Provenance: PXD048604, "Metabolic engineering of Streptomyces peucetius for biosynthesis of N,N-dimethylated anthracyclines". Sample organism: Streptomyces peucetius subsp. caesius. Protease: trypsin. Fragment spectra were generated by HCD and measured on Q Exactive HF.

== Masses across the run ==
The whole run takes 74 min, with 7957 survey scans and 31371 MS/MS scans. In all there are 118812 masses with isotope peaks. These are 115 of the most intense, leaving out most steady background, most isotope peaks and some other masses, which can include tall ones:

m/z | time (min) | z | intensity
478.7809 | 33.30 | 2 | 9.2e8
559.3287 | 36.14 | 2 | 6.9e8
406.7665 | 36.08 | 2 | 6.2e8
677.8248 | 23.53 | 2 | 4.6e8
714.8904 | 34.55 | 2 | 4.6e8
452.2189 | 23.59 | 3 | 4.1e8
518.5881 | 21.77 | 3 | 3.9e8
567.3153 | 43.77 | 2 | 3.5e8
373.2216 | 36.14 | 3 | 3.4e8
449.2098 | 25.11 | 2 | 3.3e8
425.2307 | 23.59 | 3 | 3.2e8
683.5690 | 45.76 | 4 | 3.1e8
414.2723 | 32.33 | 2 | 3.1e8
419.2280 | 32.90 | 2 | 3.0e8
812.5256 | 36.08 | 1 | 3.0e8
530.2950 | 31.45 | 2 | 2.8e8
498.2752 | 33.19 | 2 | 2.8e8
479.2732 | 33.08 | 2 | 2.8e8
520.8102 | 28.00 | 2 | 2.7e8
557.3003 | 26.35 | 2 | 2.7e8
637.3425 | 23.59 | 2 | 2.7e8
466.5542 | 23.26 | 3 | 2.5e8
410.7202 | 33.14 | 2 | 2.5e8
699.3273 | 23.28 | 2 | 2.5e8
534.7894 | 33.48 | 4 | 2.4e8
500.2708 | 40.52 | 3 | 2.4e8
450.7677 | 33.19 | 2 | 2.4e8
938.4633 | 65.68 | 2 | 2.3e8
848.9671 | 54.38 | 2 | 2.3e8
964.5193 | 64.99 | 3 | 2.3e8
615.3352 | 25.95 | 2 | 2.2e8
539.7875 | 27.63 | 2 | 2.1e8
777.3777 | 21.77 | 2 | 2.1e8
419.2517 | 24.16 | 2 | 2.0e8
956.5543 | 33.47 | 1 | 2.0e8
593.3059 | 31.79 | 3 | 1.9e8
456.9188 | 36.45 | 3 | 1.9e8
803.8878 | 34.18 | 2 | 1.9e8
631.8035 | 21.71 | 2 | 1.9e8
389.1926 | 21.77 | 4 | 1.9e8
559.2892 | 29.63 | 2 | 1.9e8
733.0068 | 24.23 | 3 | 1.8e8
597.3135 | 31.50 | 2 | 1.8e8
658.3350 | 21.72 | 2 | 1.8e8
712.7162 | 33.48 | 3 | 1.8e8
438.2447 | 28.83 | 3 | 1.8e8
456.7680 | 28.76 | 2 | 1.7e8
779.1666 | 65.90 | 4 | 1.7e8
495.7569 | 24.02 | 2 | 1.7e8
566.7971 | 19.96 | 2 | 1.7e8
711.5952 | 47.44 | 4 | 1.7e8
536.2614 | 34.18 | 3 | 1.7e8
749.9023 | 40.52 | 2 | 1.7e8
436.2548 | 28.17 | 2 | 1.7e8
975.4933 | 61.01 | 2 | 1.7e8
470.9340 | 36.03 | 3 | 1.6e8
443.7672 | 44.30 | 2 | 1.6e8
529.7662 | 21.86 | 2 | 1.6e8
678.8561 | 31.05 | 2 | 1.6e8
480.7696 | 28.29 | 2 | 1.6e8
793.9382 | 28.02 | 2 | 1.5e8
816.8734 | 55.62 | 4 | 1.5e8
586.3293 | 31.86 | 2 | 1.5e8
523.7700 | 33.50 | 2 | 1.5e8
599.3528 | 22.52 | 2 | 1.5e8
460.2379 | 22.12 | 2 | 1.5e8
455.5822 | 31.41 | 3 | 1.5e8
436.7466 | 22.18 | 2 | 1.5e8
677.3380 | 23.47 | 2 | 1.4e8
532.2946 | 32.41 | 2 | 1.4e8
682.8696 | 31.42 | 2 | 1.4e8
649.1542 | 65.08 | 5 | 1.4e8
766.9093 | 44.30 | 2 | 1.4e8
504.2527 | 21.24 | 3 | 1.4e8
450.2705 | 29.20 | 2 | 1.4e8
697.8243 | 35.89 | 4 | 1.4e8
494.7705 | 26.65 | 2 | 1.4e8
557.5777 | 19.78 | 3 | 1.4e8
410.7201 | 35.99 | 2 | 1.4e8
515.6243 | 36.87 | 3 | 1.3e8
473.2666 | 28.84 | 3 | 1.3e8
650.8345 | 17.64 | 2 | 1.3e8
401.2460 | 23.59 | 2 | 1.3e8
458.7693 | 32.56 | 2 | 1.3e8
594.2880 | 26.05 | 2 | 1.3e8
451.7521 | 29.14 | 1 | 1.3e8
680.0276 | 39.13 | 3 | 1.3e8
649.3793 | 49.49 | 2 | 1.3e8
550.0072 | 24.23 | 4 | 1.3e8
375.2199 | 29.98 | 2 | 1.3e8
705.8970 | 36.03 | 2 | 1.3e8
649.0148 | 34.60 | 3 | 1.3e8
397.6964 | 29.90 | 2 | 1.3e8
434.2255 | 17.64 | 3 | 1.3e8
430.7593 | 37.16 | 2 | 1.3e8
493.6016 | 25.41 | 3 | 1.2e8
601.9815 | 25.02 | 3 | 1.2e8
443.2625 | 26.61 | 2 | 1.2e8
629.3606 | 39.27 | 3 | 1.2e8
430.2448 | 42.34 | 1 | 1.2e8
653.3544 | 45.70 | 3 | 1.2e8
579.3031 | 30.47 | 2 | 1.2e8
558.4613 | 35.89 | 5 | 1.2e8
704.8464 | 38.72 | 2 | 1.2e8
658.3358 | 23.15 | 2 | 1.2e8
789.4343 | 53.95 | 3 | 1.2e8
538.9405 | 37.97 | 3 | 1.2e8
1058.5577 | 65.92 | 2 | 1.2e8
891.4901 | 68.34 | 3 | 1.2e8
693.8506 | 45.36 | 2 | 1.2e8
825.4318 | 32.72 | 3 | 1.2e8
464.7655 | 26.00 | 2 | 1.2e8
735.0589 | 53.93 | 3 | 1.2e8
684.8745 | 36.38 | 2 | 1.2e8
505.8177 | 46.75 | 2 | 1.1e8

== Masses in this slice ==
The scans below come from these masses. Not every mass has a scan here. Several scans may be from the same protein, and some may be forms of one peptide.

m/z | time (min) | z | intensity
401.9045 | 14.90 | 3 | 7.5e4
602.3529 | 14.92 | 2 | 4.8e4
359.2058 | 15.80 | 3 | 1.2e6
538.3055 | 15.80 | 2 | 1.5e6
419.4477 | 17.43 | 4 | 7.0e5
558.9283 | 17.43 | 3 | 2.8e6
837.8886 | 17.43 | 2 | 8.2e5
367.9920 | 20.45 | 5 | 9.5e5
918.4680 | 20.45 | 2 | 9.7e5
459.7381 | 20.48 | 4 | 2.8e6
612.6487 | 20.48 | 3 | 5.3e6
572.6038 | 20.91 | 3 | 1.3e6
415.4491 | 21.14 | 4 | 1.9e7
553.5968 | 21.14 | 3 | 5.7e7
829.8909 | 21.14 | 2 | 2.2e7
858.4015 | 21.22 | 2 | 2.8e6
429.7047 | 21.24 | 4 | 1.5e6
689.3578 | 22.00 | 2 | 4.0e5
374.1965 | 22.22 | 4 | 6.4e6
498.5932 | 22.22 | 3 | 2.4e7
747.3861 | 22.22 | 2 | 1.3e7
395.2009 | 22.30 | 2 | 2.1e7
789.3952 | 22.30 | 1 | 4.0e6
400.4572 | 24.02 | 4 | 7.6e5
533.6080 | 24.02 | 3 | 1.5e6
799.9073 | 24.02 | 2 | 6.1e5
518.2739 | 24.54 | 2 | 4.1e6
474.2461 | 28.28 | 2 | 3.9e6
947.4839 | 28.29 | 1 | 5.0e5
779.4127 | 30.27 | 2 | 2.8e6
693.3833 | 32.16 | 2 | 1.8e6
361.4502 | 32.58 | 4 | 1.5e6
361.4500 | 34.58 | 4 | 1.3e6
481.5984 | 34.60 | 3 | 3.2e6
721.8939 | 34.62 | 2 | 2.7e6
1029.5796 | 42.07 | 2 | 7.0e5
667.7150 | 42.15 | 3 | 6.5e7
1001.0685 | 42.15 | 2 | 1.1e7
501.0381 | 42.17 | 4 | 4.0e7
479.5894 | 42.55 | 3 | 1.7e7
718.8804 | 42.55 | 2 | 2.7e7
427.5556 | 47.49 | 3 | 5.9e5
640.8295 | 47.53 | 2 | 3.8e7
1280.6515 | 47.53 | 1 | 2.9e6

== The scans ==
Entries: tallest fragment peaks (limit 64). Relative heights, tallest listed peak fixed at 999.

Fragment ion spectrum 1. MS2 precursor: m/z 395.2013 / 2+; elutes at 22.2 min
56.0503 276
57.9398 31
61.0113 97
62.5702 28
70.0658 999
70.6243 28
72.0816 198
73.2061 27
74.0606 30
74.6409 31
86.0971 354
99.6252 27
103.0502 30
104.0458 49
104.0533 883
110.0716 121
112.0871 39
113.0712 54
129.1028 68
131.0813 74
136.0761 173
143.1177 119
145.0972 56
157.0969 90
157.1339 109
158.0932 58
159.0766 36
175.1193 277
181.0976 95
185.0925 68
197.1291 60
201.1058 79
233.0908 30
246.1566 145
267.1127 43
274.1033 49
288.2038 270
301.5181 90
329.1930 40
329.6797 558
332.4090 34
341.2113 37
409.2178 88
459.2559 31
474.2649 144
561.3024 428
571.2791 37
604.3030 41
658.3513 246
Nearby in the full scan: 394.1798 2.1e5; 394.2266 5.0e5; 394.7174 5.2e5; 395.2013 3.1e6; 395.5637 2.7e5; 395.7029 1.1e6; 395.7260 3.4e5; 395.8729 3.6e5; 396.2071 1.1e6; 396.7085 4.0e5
Peaks accounted for: 175.1193: y1 +R | 288.2038: y2 +I | 474.2649: y4 +GE | 561.3024: y5 +S | 658.3513: y6 +P | 329.6797: y6^2+ | 158.0932: y1-17 | 201.1058: a2 | 157.0969: internal PS-28 | 185.0925: internal PS | 274.1033: internal SGE | 70.0658: immonium P | 86.0971: immonium L/I | 104.0533: immonium M | 112.0871: immonium R-17
First choice: MPSGEIR
Conf.: 0.98
Could also be: none
Protein: Large ribosomal subunit protein uL2 (rplB, A0ABY6IB14)

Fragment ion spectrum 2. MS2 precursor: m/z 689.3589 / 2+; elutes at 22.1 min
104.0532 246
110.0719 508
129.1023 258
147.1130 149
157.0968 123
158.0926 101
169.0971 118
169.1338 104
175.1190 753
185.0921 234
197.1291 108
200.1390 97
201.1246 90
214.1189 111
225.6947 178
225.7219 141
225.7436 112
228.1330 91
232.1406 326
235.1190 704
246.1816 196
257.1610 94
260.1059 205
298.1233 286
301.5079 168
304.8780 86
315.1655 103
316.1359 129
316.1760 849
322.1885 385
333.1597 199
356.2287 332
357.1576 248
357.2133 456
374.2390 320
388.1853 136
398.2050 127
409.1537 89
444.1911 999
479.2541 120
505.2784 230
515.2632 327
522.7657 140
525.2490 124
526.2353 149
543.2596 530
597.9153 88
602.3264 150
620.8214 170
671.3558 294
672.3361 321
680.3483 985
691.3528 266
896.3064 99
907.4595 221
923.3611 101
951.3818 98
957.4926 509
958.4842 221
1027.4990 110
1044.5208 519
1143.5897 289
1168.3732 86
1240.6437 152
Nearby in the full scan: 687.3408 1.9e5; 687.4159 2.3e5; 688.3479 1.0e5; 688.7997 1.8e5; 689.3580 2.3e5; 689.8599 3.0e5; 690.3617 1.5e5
Peaks accounted for: 175.1190: y1 +R | 232.1406: y2 +G | 957.4926: y8 | 479.2541: y8^2+ | 1044.5208: y9 +S | 522.7657: y9^2+ | 1143.5897: y10 +V | 1240.6437: y11 +P | 620.8214: y11^2+ | 235.1190: b2 +HP | 158.0926: y1-17 | 1027.4990: y9-17 | 316.1760: b3-18 | 680.3483: p-18^2+ | 315.1655: internal KEG | 110.0719: immonium H
First choice: HPVSPWGQKEGR
Conf.: 0.99
Could also be: none
Protein: Large ribosomal subunit protein uL2 (rplB, A0ABY6IB14)

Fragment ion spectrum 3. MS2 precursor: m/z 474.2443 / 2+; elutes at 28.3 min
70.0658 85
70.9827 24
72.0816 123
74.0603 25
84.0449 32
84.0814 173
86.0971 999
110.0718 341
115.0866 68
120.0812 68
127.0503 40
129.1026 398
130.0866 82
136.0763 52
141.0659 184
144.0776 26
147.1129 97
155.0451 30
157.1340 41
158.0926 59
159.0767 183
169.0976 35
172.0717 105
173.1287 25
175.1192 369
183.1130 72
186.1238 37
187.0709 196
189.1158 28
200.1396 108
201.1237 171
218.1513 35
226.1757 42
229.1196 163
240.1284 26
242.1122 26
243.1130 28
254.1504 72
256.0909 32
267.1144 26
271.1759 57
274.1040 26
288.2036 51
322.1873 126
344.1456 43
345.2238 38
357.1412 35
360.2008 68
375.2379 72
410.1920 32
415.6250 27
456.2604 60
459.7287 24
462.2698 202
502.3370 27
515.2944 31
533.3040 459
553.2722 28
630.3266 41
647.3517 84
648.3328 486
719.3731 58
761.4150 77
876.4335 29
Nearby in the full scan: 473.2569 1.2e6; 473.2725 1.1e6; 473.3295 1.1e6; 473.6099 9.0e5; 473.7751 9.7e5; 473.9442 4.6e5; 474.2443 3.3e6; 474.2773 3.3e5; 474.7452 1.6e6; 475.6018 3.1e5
Peaks accounted for: 175.1192: y1 +R | 288.2036: y2 +L | 375.2379: y3 +S | 462.2698: y4 +S | 533.3040: y5 +A | 648.3328: y6 +D | 761.4150: y7 +L | 876.4335: y8 +D | 187.0709: b2 +AD | 158.0926: y1-17 | 271.1759: y2-17 | 515.2944: y5-18 | 630.3266: y6-18 | 159.0767: a2 | 173.1287: internal SL-28 | 183.1130: internal SL-18 | 201.1237: internal SL | 229.1196: internal DL | 256.0909: internal DAS-18 | 274.1040: internal DAS | 344.1456: internal DLD | 86.0971: immonium L/I
First choice: ADLDASSLR
Conf.: 0.99
Could also be: none
Protein: DUF6333 family protein (OGH68_24930, A0ABY6IBK0)

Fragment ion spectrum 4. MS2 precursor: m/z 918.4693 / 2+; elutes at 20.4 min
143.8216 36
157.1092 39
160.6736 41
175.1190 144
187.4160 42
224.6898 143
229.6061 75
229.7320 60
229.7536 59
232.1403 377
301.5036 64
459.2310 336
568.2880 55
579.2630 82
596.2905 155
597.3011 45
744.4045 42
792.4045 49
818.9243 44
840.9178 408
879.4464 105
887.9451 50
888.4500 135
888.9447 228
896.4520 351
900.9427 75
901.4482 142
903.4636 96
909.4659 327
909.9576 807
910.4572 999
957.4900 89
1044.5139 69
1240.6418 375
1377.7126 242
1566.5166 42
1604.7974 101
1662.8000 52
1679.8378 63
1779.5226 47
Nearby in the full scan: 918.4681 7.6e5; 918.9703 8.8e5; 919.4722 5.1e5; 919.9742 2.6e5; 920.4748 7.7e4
Compared with scan 2, this peptide measures about 458.22 Da heavier. Shared peaks include scan 2's y1, y2, y8, y9 and y11.
Peaks accounted for: 175.1190: y1 +R | 232.1403: y2 +G | 957.4900: y8 | 1044.5139: y9 +S | 1240.6418: y11 +PV | 1377.7126: y12 +H | 459.2310: b5 | 596.2905: b6 +H | 792.4045: b8 +PV | 879.4464: b9 +S | 1604.7974: b15 | 157.1092: y1-18 | 579.2630: b6-17 | 909.4659: p-18^2+ | 909.9576: p-17^2+ | 910.4572: p-17^2+ isotope
First choice: TSGGRHPVSPWGQKEGR
Conf.: 0.90
Could also be: none
Protein: Large ribosomal subunit protein uL2 (rplB, A0ABY6IB14)

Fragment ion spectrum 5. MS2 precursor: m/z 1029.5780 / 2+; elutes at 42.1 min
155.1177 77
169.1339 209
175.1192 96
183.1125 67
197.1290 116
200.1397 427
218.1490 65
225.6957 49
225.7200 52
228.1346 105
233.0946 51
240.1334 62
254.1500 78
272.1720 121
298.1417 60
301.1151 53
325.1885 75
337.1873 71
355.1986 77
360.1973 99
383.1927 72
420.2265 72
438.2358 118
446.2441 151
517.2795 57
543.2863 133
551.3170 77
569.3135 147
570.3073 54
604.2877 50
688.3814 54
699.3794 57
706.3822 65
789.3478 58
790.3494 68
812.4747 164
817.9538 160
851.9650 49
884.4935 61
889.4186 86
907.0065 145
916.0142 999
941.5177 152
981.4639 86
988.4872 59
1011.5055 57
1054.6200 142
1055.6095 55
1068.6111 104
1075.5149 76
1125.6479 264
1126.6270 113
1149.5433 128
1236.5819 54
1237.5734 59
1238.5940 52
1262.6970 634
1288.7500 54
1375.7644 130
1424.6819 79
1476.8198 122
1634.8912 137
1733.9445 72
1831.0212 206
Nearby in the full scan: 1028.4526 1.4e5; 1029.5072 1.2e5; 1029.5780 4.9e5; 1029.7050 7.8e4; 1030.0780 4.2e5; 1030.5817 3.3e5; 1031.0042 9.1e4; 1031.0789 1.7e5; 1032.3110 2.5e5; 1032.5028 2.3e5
Peaks accounted for: none
First choice: unassigned

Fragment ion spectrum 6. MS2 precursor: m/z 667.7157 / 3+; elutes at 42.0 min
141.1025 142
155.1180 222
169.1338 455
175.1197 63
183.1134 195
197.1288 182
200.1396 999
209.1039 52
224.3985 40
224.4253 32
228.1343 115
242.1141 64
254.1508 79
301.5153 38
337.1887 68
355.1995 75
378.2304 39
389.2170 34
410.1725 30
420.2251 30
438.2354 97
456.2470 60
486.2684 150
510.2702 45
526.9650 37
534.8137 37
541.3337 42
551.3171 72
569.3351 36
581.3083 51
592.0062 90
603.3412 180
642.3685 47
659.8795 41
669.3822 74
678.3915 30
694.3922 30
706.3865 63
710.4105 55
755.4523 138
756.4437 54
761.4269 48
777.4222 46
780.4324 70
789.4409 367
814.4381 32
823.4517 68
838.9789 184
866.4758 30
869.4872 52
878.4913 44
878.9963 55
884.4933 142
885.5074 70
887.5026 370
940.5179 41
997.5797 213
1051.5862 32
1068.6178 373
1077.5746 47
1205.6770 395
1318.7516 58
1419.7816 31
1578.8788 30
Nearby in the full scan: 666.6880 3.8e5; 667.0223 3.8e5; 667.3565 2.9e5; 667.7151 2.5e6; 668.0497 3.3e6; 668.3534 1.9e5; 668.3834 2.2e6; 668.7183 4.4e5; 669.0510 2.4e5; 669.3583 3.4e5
Peaks accounted for: 389.2170: y5 | 486.2684: y6 +P | 642.3685: y7 +R | 755.4523: y8 +L | 378.2304: y8^2+ | 884.4933: y9 +E | 997.5797: y10 +I | 1068.6178: y11 +A | 534.8137: y11^2+ | 1205.6770: y12 +H | 603.3412: y12^2+ | 1318.7516: y13 +I | 659.8795: y13^2+ | 710.4105: y14^2+ +T | 789.4409: y16^2+ +GT | 838.9789: y17^2+ +V | 887.5026: y18^2+ +P | 592.0062: y18^3+ | 228.1343: b2 +NI | 1051.5862: y11-17 | 780.4324: y16-18^2+ | 878.4913: y18-18^2+ | 878.9963: y18-17^2+ | 200.1396: a2 | 169.1338: internal PV-28 | 197.1288: internal PV | 209.1039: internal HA | 254.1508: internal PVG | 355.1995: internal PVGT | 456.2470: internal PVGTT
First choice: NIPVGTTIHAIELRPGGGAK
Conf.: 0.99
Could also be: none
Protein: Large ribosomal subunit protein uL2 (rplB, A0ABY6IB14)

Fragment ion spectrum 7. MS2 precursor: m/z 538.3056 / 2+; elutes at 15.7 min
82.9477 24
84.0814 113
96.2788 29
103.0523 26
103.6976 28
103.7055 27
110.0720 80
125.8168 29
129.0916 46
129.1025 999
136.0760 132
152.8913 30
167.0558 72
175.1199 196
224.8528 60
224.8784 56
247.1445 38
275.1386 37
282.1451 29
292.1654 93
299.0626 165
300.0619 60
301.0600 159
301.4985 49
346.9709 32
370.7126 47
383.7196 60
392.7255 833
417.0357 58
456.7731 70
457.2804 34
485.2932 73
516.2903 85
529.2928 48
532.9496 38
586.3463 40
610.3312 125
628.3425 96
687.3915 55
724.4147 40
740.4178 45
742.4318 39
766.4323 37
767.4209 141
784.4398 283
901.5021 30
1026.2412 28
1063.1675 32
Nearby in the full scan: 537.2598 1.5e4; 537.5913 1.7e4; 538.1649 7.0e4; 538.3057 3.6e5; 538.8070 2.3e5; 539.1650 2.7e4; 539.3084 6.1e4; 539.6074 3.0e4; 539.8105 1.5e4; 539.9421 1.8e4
Peaks accounted for: 175.1199: y1 +R | 485.2932: y4 +PGR | 586.3463: y5 +T | 687.3915: y6 +T | 784.4398: y7 +P | 392.7255: y7^2+ | 456.7731: y8^2+ +K | 292.1654: b2 +YK | 901.5021: b8 | 766.4323: y7-18 | 767.4209: y7-17 | 383.7196: y7-18^2+ | 275.1386: b2-17 | 529.2928: p-18^2+ | 610.3312: internal PTTPGR | 84.0814: immonium K-17 | 136.0760: immonium Y
First choice: YKPTTPGRR
Conf.: 0.99
Could also be: none
Protein: Large ribosomal subunit protein uL2 (rplB, A0ABY6IB14)

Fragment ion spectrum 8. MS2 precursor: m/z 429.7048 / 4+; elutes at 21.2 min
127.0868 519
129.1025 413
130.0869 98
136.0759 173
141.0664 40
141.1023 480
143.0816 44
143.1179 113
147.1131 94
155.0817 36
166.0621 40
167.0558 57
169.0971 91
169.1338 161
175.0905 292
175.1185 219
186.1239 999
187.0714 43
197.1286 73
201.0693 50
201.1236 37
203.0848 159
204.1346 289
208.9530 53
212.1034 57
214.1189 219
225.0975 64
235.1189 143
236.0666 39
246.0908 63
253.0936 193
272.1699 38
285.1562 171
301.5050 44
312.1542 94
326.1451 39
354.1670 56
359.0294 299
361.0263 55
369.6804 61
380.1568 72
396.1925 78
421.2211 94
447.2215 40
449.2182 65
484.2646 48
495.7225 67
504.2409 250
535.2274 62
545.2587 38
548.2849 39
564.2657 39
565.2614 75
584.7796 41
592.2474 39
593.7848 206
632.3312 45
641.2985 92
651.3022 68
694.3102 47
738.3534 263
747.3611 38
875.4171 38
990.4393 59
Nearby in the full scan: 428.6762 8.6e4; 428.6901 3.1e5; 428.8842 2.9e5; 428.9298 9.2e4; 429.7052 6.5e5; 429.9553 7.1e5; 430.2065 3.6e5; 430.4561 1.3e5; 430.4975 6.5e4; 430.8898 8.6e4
Peaks accounted for: 147.1131: y1 +K | 204.1346: y2 +G | 447.2215: y5 +GGE | 504.2409: y6 +G | 641.2985: y7 +H | 738.3534: y8 +P | 369.6804: y8^2+ | 875.4171: y9 +H | 990.4393: y10 +D | 495.7225: y10^2+ | 545.2587: y11^2+ +V | 593.7848: y12^2+ +P | 396.1925: y12^3+ | 214.1189: b2 +(+57.02)-GV | 285.1562: b3 +A | 129.1025: y1-18 | 130.0869: y1-17 | 584.7796: y12-18^2+ | 186.1239: a2 | 312.1542: internal PVD | 449.2182: internal PVDH | 535.2274: internal PHGGGE
First choice: (+57.02)-GVAMNPVDHPHGGGEGK
Conf.: 0.70
Could also be: none
Protein: Large ribosomal subunit protein uL2 (rplB, A0ABY6IB14), if the peptide is right

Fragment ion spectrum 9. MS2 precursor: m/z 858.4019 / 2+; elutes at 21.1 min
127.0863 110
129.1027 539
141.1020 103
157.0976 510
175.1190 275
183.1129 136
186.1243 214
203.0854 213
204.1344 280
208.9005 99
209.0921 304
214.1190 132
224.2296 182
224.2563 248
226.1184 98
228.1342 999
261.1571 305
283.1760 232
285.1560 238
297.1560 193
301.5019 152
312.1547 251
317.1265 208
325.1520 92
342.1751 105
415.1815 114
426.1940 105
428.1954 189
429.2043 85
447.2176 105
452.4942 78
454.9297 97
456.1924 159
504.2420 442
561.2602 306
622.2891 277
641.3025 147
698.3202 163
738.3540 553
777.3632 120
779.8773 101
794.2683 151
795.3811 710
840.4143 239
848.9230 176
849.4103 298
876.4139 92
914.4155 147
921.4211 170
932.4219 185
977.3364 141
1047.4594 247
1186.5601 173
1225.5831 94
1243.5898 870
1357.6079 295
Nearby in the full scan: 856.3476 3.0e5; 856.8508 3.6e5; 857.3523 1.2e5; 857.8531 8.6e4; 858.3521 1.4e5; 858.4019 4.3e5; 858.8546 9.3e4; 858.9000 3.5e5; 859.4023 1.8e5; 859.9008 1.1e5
Peaks accounted for: 204.1344: y2 +GK | 447.2176: y5 +GGE | 504.2420: y6 +G | 698.3202: y7 +H(+57.02) | 795.3811: y8 +P | 932.4219: y9 +H | 1047.4594: y10 +D | 1243.5898: y12 +PV | 622.2891: y12^2+ | 1357.6079: y13 +N | 157.0976: b2 +GV | 228.1342: b3 +A | 921.4211: b9 | 186.1243: y2-18 | 429.2043: y5-18 | 777.3632: y8-18 | 914.4155: y9-18 | 1225.5831: y12-18 | 456.1924: b5-17 | 129.1027: a2 | 849.4103: p-18^2+ | 203.0854: internal AM | 312.1547: internal PVD | 317.1265: internal AMN
First choice: GVAMNPVDHPH(+57.02)GGGEGK
Conf.: 0.40
Could also be: GVAMNPVDHPHGGGE(+57.02)GK (0.15); GVAMNPVDHPHGGGEGK(+57.02) (0.15)
Protein: Large ribosomal subunit protein uL2 (rplB, A0ABY6IB14), if the peptide is right

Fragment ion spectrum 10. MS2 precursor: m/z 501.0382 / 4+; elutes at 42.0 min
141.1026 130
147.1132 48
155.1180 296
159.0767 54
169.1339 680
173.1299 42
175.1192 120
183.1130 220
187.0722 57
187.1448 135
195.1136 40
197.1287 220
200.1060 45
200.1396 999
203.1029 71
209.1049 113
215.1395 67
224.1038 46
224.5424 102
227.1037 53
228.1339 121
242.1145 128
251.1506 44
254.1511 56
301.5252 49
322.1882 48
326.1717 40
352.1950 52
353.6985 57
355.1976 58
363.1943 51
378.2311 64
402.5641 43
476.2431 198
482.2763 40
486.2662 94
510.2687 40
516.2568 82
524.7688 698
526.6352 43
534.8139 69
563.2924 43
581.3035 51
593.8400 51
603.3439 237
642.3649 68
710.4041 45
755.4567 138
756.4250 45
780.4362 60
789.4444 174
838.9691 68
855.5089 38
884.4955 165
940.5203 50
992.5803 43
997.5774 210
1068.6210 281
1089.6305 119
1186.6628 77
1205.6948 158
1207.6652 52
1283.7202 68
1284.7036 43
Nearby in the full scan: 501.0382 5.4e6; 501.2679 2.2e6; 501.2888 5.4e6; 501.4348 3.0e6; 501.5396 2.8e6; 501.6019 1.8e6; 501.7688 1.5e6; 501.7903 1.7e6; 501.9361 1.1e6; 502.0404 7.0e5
Same neutral mass as scan 6, at another charge and at about the same time. Recurring here: that scan's y10, y11, y11^2+, y12, y12^2+, y14^2+, y16^2+ and y17^2+.
Peaks accounted for: 147.1132: y1 +K | 195.1136: y5^2+ | 486.2662: y6 +P | 642.3649: y7 +R | 755.4567: y8 +L | 378.2311: y8^2+ | 884.4955: y9 +E | 997.5774: y10 +I | 1068.6210: y11 +A | 534.8139: y11^2+ | 1205.6948: y12 +H | 603.3439: y12^2+ | 402.5641: y12^3+ | 710.4041: y14^2+ +TI | 789.4444: y16^2+ +GT | 526.6352: y16^3+ | 838.9691: y17^2+ +V | 228.1339: b2 +NI | 780.4362: y16-18^2+ | 200.1396: a2 | 254.1511: internal PVG | 322.1882: internal IHA | 355.1976: internal PVGT
First choice: NIPVGTTIHAIELRPGGGAK
Conf.: 0.99
Could also be: none
Protein: Large ribosomal subunit protein uL2 (rplB, A0ABY6IB14)

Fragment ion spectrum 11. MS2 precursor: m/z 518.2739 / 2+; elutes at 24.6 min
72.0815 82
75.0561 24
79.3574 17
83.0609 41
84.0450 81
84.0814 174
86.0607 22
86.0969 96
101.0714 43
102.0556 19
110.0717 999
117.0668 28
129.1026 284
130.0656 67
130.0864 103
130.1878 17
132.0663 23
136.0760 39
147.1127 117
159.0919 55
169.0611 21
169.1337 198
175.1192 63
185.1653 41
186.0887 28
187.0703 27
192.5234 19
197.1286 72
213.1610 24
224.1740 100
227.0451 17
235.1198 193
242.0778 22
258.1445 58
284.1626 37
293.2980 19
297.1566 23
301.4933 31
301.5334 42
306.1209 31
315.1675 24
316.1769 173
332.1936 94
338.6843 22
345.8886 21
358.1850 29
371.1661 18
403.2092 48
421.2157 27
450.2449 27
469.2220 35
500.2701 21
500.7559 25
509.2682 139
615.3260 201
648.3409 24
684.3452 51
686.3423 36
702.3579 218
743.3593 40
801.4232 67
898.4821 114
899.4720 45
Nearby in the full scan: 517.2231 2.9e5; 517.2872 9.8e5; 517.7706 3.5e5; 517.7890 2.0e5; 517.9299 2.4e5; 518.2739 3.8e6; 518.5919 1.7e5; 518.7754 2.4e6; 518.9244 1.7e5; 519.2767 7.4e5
Against scan 2, the neutral mass is about 342.17 Da lighter. Recurring here: scan 2's b2. Shifted by that mass: that scan's y8 to 615.3260 (y5 here), y9 to 702.3579 (y6 here), y10 to 801.4232 (y7 here), y11 to 898.4821 (y8 here).
Peaks accounted for: 147.1127: y1 +K | 332.1936: y3 +GQ | 615.3260: y5 +PW | 702.3579: y6 +S | 801.4232: y7 +V | 898.4821: y8 +P | 235.1198: b2 +HP | 421.2157: b4 +VS | 129.1026: y1-18 | 130.0864: y1-17 | 258.1445: y2-17 | 315.1675: y3-17 | 684.3452: y6-18 | 316.1769: b3-18 | 403.2092: b4-18 | 686.3423: b6-18 | 743.3593: b7-18 | 509.2682: p-18^2+ | 169.1337: internal PV-28 | 186.0887: internal GQ | 197.1286: internal PV | 284.1626: internal PVS | 469.2220: internal PWGQ | 72.0815: immonium V | 84.0450: immonium Q-17 | 84.0814: immonium K-17 | 101.0714: immonium Q | 110.0717: immonium H | 159.0919: immonium W
First choice: HPVSPWGQK
Conf.: 0.99
Could also be: none
Protein: Large ribosomal subunit protein uL2 (rplB, A0ABY6IB14)

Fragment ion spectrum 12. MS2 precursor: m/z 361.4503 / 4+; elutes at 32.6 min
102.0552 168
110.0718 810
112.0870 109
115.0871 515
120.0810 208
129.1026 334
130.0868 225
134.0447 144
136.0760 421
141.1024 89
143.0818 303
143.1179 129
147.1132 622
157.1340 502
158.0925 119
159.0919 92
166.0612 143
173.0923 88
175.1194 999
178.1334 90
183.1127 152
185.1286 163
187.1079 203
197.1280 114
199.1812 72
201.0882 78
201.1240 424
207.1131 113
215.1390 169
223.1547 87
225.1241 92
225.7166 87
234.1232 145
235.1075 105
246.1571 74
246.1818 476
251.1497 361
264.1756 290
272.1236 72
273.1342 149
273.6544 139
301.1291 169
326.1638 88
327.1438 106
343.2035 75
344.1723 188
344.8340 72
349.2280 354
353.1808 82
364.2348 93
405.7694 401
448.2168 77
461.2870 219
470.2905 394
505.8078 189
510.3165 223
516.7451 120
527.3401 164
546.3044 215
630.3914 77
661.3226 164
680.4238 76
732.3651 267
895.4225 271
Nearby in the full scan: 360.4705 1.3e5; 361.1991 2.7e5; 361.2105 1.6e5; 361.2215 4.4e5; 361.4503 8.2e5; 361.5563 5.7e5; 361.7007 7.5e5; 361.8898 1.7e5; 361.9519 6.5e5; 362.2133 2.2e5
Peaks accounted for: 175.1194: y1 +R | 546.3044: y4 +GEK(+57.02) | 273.6544: y4^2+ | 661.3226: y5 +D | 732.3651: y6 +A | 895.4225: y7 +Y | 448.2168: y7^2+ | 516.7451: y8^2+ +H | 344.8340: y8^3+ | 185.1286: b2 +IA | 158.0925: y1-17 | 343.2035: y2-17 | 157.1340: a2 | 364.2348: internal LLH | 102.0552: immonium E | 110.0718: immonium H | 112.0870: immonium R-17 | 136.0760: immonium Y
First choice: IALLHYADGEK(+57.02)R
Conf.: 0.65
Could also be: IALLHYADGE(+57.02)KR (0.10)
Protein: Large ribosomal subunit protein uL2 (rplB, A0ABY6IB14), if the peptide is right

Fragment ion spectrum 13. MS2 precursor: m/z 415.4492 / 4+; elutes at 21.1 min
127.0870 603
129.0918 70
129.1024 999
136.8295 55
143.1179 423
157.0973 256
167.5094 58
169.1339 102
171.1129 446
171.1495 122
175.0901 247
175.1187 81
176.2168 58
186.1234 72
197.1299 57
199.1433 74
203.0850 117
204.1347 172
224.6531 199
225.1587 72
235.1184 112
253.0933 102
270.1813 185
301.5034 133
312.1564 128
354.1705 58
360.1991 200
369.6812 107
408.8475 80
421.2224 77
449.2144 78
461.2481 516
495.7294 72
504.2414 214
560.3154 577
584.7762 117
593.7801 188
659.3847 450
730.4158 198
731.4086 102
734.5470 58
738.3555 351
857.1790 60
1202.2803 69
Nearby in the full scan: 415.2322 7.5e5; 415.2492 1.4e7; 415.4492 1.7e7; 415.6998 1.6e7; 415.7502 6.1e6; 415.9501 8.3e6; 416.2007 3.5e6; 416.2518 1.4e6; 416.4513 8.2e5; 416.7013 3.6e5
Peaks accounted for: 204.1347: y2 +GK | 504.2414: y6 | 738.3555: y8 +PH | 369.6812: y8^2+ | 495.7294: y10^2+ +DH | 593.7801: y12^2+ +PV | 157.0973: b2 +GV | 186.1234: y2-18 | 584.7762: y12-18^2+ | 129.1024: a2 | 312.1564: internal PVD | 449.2144: internal PVDH
First choice: GVAMNPVDHPHGGGEGK
Conf.: 0.90
Could also be: none
Protein: Large ribosomal subunit protein uL2 (rplB, A0ABY6IB14)

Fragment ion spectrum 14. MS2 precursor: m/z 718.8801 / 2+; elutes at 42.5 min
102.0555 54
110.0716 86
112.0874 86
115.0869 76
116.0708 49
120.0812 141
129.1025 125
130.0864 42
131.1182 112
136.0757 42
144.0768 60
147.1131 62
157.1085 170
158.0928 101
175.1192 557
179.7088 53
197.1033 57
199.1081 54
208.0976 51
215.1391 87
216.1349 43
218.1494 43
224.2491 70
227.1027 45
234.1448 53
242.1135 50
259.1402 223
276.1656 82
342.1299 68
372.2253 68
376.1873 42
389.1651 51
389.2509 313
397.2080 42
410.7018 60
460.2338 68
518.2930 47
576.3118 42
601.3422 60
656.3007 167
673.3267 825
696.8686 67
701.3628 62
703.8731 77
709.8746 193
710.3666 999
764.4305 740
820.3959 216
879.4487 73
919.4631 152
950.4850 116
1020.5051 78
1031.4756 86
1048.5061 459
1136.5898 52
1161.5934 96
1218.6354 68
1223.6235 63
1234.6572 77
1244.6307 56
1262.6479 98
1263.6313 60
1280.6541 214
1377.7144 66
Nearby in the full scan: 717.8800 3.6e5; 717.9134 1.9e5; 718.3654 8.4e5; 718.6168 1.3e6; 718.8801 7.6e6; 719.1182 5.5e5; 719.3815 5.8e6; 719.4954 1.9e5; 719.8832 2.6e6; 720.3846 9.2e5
Peaks accounted for: 175.1192: y1 +R | 276.1656: y2 +T | 389.2509: y3 +I | 518.2930: y4 +E | 764.4305: y6 +FV | 879.4487: y7 +D | 950.4850: y8 +A | 1136.5898: y10 +SV | 1223.6235: y11 +S | 1280.6541: y12 +G | 673.3267: b7 | 820.3959: b8 +F | 410.7018: b8^2+ | 919.4631: b9 +V | 460.2338: b9^2+ | 1048.5061: b10 +E | 1161.5934: b11 +I | 1262.6479: b12 +T | 157.1085: y1-18 | 158.0928: y1-17 | 259.1402: y2-17 | 372.2253: y3-17 | 1263.6313: y12-17 | 197.1033: b2-17 | 656.3007: b7-17 | 1031.4756: b10-17 | 1244.6307: b12-18 | 1020.5051: a10 | 709.8746: p-18^2+ | 710.3666: p-17^2+ | 215.1391: internal IT | 376.1873: internal FVE | 102.0555: immonium E | 112.0874: immonium R-17 | 120.0812: immonium F
First choice: RGSSVADFVEITR
Conf.: 0.99
Could also be: none
Protein: Large ribosomal subunit protein uL2 (rplB, A0ABY6IB14)

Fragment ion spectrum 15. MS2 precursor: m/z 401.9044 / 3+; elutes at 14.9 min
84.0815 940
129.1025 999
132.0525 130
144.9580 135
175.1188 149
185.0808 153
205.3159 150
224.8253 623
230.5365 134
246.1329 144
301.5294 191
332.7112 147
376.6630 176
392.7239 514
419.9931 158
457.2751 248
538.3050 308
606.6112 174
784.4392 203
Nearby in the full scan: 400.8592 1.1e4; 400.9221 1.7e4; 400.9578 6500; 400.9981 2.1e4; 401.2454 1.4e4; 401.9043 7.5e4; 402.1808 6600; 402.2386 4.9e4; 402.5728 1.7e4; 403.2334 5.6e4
Against scan 7, the neutral mass is about 128.09 Da heavier. Shared peaks include scan 7's y1, y7 and y7^2+.
Peaks accounted for: 175.1188: y1 +R | 784.4392: y7 | 392.7239: y7^2+ | 538.3050: y9^2+ +YK | 84.0815: immonium K-17
First choice: KYKPTTPGRR
Conf.: 0.90
Could also be: none
Protein: Large ribosomal subunit protein uL2 (rplB, A0ABY6IB14)

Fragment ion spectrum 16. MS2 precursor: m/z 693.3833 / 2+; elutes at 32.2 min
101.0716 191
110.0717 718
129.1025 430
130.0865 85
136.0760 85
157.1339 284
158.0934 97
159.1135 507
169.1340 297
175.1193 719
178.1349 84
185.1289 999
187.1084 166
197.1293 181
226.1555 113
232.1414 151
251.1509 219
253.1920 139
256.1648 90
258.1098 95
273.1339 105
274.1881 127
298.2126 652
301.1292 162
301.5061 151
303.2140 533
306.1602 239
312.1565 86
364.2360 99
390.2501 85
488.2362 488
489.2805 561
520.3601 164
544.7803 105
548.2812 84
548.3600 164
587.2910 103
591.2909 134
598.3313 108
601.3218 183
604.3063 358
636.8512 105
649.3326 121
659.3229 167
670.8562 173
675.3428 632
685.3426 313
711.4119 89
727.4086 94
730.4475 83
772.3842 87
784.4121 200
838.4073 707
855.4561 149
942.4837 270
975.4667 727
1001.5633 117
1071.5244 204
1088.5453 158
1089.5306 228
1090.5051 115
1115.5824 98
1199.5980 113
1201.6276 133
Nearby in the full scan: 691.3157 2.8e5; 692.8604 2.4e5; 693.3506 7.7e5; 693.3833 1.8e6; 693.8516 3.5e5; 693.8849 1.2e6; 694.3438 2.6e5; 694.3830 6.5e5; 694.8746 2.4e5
Peaks accounted for: 175.1193: y1 +R | 303.2140: y2 +K | 489.2805: y4 +GE | 604.3063: y5 +D | 675.3428: y6 +A | 838.4073: y7 +Y | 975.4667: y8 +H | 488.2362: y8^2+ | 1088.5453: y9 +L | 544.7803: y9^2+ | 1201.6276: y10 +L | 601.3218: y10^2+ | 185.1289: b2 +IA | 298.2126: b3 +L | 548.3600: b5 +LH | 158.0934: y1-17 | 1071.5244: y9-17 | 157.1339: a2 | 520.3601: a5 | 251.1509: internal LH | 273.1339: internal HY-28 | 301.1292: internal HY | 364.2360: internal LLH | 110.0717: immonium H | 136.0760: immonium Y
First choice: IALLHYADGEKR
Conf.: 0.99
Could also be: none
Protein: Large ribosomal subunit protein uL2 (rplB, A0ABY6IB14)

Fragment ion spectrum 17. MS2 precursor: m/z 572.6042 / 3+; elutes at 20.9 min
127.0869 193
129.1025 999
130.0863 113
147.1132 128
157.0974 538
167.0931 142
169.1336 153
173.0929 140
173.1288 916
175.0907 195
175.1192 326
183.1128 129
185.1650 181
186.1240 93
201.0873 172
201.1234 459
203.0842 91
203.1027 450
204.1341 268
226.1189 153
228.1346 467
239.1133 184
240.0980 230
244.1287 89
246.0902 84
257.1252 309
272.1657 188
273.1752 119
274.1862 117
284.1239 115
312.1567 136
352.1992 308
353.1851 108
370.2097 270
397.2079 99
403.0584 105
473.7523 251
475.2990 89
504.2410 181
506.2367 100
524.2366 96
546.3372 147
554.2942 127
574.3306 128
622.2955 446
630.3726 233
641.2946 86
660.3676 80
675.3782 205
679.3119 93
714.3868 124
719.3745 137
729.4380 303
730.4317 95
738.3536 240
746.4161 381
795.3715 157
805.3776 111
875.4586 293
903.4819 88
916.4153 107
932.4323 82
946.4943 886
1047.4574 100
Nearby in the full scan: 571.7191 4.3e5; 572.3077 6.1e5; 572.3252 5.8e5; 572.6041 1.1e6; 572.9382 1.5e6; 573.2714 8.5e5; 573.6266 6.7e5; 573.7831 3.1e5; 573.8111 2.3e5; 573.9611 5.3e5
Compared with scan 13, this peptide measures about 57.02 Da heavier. Shared peaks include scan 13's b2, y2, y6 and y8. Shifted by that mass, divided by the ion's charge: that scan's y10^2+ to 524.2366, y12^2+ to 622.2955.
Peaks accounted for: 147.1132: y1 +K | 204.1341: y2 +G | 167.0931: y3^2+ +E | 504.2410: y6 +GGG | 641.2946: y7 +H | 738.3536: y8 +P | 932.4323: y9 +H(+57.02) | 1047.4574: y10 +D | 524.2366: y10^2+ | 622.2955: y12^2+ +PV | 679.3119: y13^2+ +N | 157.0974: b2 +GV | 228.1346: b3 +A | 130.0863: y1-17 | 186.1240: y2-18 | 129.1025: a2 | 312.1567: internal PVD | 506.2367: internal PVDH(+57.02)
First choice: GVAMNPVDH(+57.02)PHGGGEGK
Conf.: 0.65
Could also be: GVAMNPVDHPH(+57.02)GGGEGK (0.05)
Protein: Large ribosomal subunit protein uL2 (rplB, A0ABY6IB14), if the peptide is right

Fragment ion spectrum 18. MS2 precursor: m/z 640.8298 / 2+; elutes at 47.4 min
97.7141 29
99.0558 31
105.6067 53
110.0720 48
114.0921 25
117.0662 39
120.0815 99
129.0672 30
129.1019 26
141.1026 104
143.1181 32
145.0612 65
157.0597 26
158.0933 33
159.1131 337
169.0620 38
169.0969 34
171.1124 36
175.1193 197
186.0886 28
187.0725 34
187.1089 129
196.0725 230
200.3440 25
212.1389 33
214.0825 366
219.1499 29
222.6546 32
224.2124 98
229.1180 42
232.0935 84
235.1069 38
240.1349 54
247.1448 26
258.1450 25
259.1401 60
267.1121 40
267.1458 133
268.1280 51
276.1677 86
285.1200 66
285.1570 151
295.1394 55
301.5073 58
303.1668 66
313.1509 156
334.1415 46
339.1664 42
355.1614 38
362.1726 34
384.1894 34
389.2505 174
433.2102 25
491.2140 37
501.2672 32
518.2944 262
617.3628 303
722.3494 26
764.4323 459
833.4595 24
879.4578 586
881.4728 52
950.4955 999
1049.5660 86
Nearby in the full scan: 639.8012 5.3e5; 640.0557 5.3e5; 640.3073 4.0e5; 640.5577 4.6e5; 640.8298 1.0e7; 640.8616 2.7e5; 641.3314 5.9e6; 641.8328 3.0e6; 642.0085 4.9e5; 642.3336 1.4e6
Relative to scan 14, the neutral mass is about 156.10 Da lighter. Shared peaks include scan 14's y1, y2, y3, y4, y6, y7 and y8.
Peaks accounted for: 175.1193: y1 +R | 276.1677: y2 +T | 389.2505: y3 +I | 518.2944: y4 +E | 617.3628: y5 +V | 764.4323: y6 +F | 879.4578: y7 +D | 950.4955: y8 +A | 1049.5660: y9 +V | 145.0612: b2 +GS | 232.0935: b3 +S | 158.0933: y1-17 | 259.1401: y2-17 | 501.2672: y4-17 | 214.0825: b3-18 | 313.1509: b4-18 | 384.1894: b5-18 | 117.0662: a2 | 143.1181: internal VA-28 | 159.1131: internal SV-28 | 169.0969: internal SV-18 | 171.1124: internal VA | 187.0725: internal AD | 187.1089: internal SV | 219.1499: internal FV-28 | 229.1180: internal VE | 240.1349: internal SVA-18 | 247.1448: internal FV | 258.1450: internal SVA | 334.1415: internal ADF | 362.1726: internal DFV | 433.2102: internal VADF | 491.2140: internal DFVE | 120.0815: immonium F
First choice: GSSVADFVEITR
Conf.: 0.99
Could also be: none
Protein: Large ribosomal subunit protein uL2 (rplB, A0ABY6IB14)

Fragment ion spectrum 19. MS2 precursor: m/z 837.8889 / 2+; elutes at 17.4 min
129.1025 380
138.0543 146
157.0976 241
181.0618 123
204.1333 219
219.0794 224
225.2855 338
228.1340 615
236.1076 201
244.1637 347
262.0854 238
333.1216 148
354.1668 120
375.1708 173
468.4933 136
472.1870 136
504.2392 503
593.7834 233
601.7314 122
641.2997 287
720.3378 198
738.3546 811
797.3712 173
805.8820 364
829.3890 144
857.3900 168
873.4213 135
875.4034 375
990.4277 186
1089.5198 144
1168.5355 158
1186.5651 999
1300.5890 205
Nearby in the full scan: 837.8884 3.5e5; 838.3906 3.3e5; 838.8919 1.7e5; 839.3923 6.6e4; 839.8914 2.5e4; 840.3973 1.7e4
Against scan 13, the neutral mass is about 16.00 Da heavier. Recurring here: scan 13's b2, y2, y6, y8 and y12^2+.
Peaks accounted for: 204.1333: y2 +GK | 504.2392: y6 | 641.2997: y7 +H | 738.3546: y8 +P | 875.4034: y9 +H | 990.4277: y10 +D | 1089.5198: y11 +V | 1186.5651: y12 +P | 593.7834: y12^2+ | 1300.5890: y13 +N | 157.0976: b2 +GV | 228.1340: b3 +A | 375.1708: b4 +M(+15.99) | 720.3378: y8-18 | 857.3900: y9-18 | 1168.5355: y12-18 | 472.1870: b5-17 | 873.4213: b9-64 | 129.1025: a2 | 805.8820: p-64^2+ | 829.3890: p-17^2+ | 219.0794: internal AM(+15.99) | 262.0854: internal M(+15.99)N | 333.1216: internal AM(+15.99)N
First choice: GVAM(+15.99)NPVDHPHGGGEGK
Conf.: 0.99
Could also be: none
Protein: Large ribosomal subunit protein uL2 (rplB, A0ABY6IB14)

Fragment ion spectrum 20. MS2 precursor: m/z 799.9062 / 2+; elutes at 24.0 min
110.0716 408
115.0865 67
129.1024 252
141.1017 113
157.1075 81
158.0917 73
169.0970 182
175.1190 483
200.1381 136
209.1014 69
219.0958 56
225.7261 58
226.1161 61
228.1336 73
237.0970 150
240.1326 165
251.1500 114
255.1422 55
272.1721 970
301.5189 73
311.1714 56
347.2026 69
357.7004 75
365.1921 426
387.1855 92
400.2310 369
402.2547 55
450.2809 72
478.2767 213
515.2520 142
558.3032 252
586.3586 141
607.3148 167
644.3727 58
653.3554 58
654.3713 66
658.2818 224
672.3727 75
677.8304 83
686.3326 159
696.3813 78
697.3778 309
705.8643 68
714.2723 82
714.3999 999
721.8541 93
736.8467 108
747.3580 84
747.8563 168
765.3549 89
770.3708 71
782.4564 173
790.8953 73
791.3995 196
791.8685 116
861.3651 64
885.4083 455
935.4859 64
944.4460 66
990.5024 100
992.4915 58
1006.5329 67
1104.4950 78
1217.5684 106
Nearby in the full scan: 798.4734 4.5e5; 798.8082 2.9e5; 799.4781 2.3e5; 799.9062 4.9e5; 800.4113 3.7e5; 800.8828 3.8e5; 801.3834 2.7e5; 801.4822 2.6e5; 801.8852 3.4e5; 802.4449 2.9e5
Peaks accounted for: 175.1190: y1 +R | 347.2026: y3 +TA | 714.3999: y6 +PNR | 357.7004: y6^2+ | 992.4915: y8 +YD | 686.3326: y11^2+ +HIE | 721.8541: y12^2+ +A | 228.1336: b2 +(+57.02)-VA | 365.1921: b3 +H | 478.2767: b4 +I | 607.3148: b5 +E | 770.3708: b6 +Y | 885.4083: b7 +D | 157.1075: y1-18 | 158.0917: y1-17 | 696.3813: y6-18 | 697.3778: y6-17 | 1104.4950: y9-17 | 1217.5684: y10-17 | 677.8304: y11-17^2+ | 129.1024: a1 | 200.1381: a2 | 450.2809: a4 | 790.8953: p-18^2+ | 791.3995: p-17^2+ | 209.1014: internal AH | 251.1500: internal HI | 110.0716: immonium H
First choice: (+57.02)-VAHIEYDPNRTAR
Conf.: 0.85
Could also be: none
Protein: Large ribosomal subunit protein uL2 (rplB, A0ABY6IB14)

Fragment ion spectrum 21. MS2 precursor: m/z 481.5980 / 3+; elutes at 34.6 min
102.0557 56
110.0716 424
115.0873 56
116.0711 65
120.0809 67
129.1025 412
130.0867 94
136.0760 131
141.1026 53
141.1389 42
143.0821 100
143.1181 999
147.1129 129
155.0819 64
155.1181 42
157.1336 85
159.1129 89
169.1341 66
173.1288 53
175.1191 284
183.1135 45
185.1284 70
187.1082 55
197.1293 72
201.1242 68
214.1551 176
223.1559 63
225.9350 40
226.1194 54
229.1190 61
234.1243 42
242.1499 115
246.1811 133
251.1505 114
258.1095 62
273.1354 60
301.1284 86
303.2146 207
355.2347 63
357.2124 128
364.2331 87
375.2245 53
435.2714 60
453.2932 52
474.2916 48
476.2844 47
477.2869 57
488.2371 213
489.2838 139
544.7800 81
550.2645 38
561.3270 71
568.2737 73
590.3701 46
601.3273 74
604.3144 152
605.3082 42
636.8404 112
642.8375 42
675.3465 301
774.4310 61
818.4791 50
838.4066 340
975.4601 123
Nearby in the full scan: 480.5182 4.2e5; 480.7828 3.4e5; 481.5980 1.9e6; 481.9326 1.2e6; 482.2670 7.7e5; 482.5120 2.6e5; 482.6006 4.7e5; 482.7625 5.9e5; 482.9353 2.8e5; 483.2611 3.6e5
Against scan 16, this peptide measures about 57.02 Da heavier. Shared peaks include that scan's y4, y5, y6, y7, y8, y8^2+, y9^2+ and y10^2+. Moved by the same mass: scan 16's b2 to 242.1499, b3 to 355.2347.
Peaks accounted for: 175.1191: y1 +R | 303.2146: y2 +K | 489.2838: y4 +GE | 604.3144: y5 +D | 675.3465: y6 +A | 838.4066: y7 +Y | 975.4601: y8 +H | 488.2371: y8^2+ | 544.7800: y9^2+ +L | 601.3273: y10^2+ +L | 636.8404: y11^2+ +A | 242.1499: b2 +(+57.02)-IA | 355.2347: b3 +L | 143.1181: a1 | 214.1551: a2 | 157.1336: internal AL-28 | 185.1284: internal AL | 223.1559: internal LH-28 | 251.1505: internal LH | 273.1354: internal HY-28 | 301.1284: internal HY | 364.2331: internal LLH | 435.2714: internal ALLH | 102.0557: immonium E | 110.0716: immonium H | 136.0760: immonium Y
First choice: (+57.02)-IALLHYADGEKR
Conf.: 0.85
Could also be: none
Protein: Large ribosomal subunit protein uL2 (rplB, A0ABY6IB14)

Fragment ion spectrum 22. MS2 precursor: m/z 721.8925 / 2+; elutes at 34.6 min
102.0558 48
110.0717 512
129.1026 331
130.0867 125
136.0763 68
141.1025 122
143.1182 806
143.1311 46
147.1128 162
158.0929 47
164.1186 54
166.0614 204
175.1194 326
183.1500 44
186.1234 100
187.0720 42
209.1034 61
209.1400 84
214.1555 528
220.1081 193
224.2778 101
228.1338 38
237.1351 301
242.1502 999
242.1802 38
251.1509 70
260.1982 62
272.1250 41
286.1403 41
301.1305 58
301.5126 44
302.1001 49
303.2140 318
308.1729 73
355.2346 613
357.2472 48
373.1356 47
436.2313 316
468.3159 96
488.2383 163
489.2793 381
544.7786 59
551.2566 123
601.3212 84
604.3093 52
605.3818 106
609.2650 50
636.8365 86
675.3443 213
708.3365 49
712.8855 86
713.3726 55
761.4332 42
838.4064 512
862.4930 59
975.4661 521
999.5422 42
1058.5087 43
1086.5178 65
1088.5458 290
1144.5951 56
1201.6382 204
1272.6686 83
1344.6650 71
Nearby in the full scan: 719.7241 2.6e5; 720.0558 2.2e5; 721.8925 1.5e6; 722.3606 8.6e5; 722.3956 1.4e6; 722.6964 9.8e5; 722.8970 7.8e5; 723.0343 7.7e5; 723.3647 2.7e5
The same neutral mass as scan 21, at another charge and at about the same time. Shared peaks include that scan's y5, y6, y7, y8, y8^2+, y9^2+, y10^2+ and y11^2+.
Peaks accounted for: 175.1194: y1 +R | 303.2140: y2 +K | 489.2793: y4 +GE | 604.3093: y5 +D | 675.3443: y6 +A | 838.4064: y7 +Y | 975.4661: y8 +H | 488.2383: y8^2+ | 1088.5458: y9 +L | 544.7786: y9^2+ | 1201.6382: y10 +L | 601.3212: y10^2+ | 1272.6686: y11 +A | 636.8365: y11^2+ | 242.1502: b2 +(+57.02)-IA | 355.2346: b3 +L | 468.3159: b4 +L | 605.3818: b5 +H | 158.0929: y1-17 | 143.1182: a1 | 214.1555: a2 | 712.8855: p-18^2+ | 713.3726: p-17^2+ | 187.0720: internal AD | 251.1509: internal LH | 301.1305: internal HY | 302.1001: internal DGE | 373.1356: internal ADGE | 102.0558: immonium E | 110.0717: immonium H | 136.0763: immonium Y
First choice: (+57.02)-IALLHYADGEKR
Conf.: 0.85
Could also be: none
Protein: Large ribosomal subunit protein uL2 (rplB, A0ABY6IB14)

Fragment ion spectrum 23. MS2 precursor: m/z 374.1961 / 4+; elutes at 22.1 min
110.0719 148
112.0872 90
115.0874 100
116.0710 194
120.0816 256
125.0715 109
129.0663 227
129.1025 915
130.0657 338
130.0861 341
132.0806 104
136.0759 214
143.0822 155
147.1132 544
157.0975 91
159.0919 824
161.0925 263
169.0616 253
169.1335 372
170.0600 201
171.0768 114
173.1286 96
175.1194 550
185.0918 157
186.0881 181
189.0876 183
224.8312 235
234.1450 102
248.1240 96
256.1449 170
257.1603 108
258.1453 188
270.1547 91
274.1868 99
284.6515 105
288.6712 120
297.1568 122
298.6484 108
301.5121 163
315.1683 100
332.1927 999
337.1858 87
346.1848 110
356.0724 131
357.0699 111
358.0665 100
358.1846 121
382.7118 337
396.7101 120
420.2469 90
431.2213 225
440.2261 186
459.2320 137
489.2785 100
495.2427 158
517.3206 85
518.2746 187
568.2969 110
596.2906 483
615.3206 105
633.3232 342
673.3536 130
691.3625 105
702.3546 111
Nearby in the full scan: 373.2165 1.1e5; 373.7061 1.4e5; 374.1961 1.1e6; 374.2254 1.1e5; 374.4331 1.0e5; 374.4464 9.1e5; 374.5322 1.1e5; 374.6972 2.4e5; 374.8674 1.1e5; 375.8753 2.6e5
Compared with scan 4, this peptide measures about 342.17 Da lighter. The peaks in common include scan 4's b5 and b6. Moved by the same mass: that scan's y8 to 615.3206 (y5 here), y9 to 702.3546 (y6 here).
Peaks accounted for: 147.1132: y1 +K | 332.1927: y3 +GQ | 518.2746: y4 +W | 615.3206: y5 +P | 702.3546: y6 +S | 189.0876: b2 +TS | 459.2320: b5 +GGR | 596.2906: b6 +H | 298.6484: b6^2+ | 396.7101: b8^2+ +PV | 440.2261: b9^2+ +S | 129.1025: y1-18 | 130.0861: y1-17 | 257.1603: y2-18 | 258.1453: y2-17 | 315.1683: y3-17 | 171.0768: b2-18 | 431.2213: b9-18^2+ | 161.0925: a2 | 568.2969: a6 | 358.1846: internal SGGR | 110.0719: immonium H | 112.0872: immonium R-17 | 159.0919: immonium W
First choice: TSGGRHPVSPWGQK
Conf.: 0.99
Could also be: none
Protein: Large ribosomal subunit protein uL2 (rplB, A0ABY6IB14)

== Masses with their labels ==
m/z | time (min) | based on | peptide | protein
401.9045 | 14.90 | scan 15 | KYKPTTPGRR | rplB
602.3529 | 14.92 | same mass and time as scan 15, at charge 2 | KYKPTTPGRR | rplB
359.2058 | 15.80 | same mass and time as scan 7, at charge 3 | YKPTTPGRR | rplB
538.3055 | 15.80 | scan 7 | YKPTTPGRR | rplB
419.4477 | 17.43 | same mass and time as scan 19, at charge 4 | GVAM(+15.99)NPVDHPHGGGEGK | rplB
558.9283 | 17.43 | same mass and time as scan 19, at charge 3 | GVAM(+15.99)NPVDHPHGGGEGK | rplB
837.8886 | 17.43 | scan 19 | GVAM(+15.99)NPVDHPHGGGEGK | rplB
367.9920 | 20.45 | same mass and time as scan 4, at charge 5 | TSGGRHPVSPWGQKEGR | rplB
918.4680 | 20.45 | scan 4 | TSGGRHPVSPWGQKEGR | rplB
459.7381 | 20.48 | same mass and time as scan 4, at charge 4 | TSGGRHPVSPWGQKEGR | rplB
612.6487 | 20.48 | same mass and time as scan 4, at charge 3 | TSGGRHPVSPWGQKEGR | rplB
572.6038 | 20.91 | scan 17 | GVAMNPVDH(+57.02)PHGGGEGK (uncertain) | rplB, if the peptide is right
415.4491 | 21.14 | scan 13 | GVAMNPVDHPHGGGEGK | rplB
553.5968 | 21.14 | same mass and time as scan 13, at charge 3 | GVAMNPVDHPHGGGEGK | rplB
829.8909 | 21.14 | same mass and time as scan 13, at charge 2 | GVAMNPVDHPHGGGEGK | rplB
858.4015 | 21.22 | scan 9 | GVAMNPVDHPH(+57.02)GGGEGK (only a guess) | rplB, if the peptide is right
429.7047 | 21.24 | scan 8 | (+57.02)-GVAMNPVDHPHGGGEGK (uncertain) | rplB, if the peptide is right
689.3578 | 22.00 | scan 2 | HPVSPWGQKEGR | rplB
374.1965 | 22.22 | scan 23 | TSGGRHPVSPWGQK | rplB
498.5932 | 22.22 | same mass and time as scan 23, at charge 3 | TSGGRHPVSPWGQK | rplB
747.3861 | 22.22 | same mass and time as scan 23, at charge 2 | TSGGRHPVSPWGQK | rplB
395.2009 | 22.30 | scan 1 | MPSGEIR | rplB
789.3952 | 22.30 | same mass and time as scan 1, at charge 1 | MPSGEIR | rplB
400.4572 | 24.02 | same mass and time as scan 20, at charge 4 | (+57.02)-VAHIEYDPNRTAR | rplB
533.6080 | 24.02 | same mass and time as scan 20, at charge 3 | (+57.02)-VAHIEYDPNRTAR | rplB
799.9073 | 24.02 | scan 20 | (+57.02)-VAHIEYDPNRTAR | rplB
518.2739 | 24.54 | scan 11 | HPVSPWGQK | rplB
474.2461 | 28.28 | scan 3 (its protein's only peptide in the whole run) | ADLDASSLR | DUF6333 family protein (A0ABY6IBK0) (rests on one peptide)
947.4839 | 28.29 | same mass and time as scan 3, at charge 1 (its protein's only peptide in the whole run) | ADLDASSLR | DUF6333 family protein (A0ABY6IBK0) (rests on one peptide)
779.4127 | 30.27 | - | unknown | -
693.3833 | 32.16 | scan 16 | IALLHYADGEKR | rplB
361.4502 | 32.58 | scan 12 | IALLHYADGEK(+57.02)R (uncertain) | rplB, if the peptide is right
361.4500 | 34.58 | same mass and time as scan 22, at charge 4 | (+57.02)-IALLHYADGEKR | rplB
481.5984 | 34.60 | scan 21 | (+57.02)-IALLHYADGEKR | rplB
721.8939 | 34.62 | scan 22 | (+57.02)-IALLHYADGEKR | rplB
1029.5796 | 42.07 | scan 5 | unknown | -
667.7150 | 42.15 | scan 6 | NIPVGTTIHAIELRPGGGAK | rplB
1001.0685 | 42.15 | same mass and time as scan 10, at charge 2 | NIPVGTTIHAIELRPGGGAK | rplB
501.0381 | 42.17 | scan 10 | NIPVGTTIHAIELRPGGGAK | rplB
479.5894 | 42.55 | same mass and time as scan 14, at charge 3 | RGSSVADFVEITR | rplB
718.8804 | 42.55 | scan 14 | RGSSVADFVEITR | rplB
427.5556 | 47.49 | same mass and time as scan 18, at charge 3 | GSSVADFVEITR | rplB
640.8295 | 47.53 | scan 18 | GSSVADFVEITR | rplB
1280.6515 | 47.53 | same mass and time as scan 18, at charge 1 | GSSVADFVEITR | rplB

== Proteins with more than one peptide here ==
- Scans 1, 2, 4, 6, 7, 10, 11, 13, 14, 15, 16, 18, 19, 20, 21, 22 and 23: 13 peptides of Large ribosomal subunit protein uL2 (rplB, A0ABY6IB14). These scans cover residues 5-26, 79-103, 135-154, 177-183 and 223-256 of its 278 residues. Scans 8, 9, 12 and 17 may belong here too.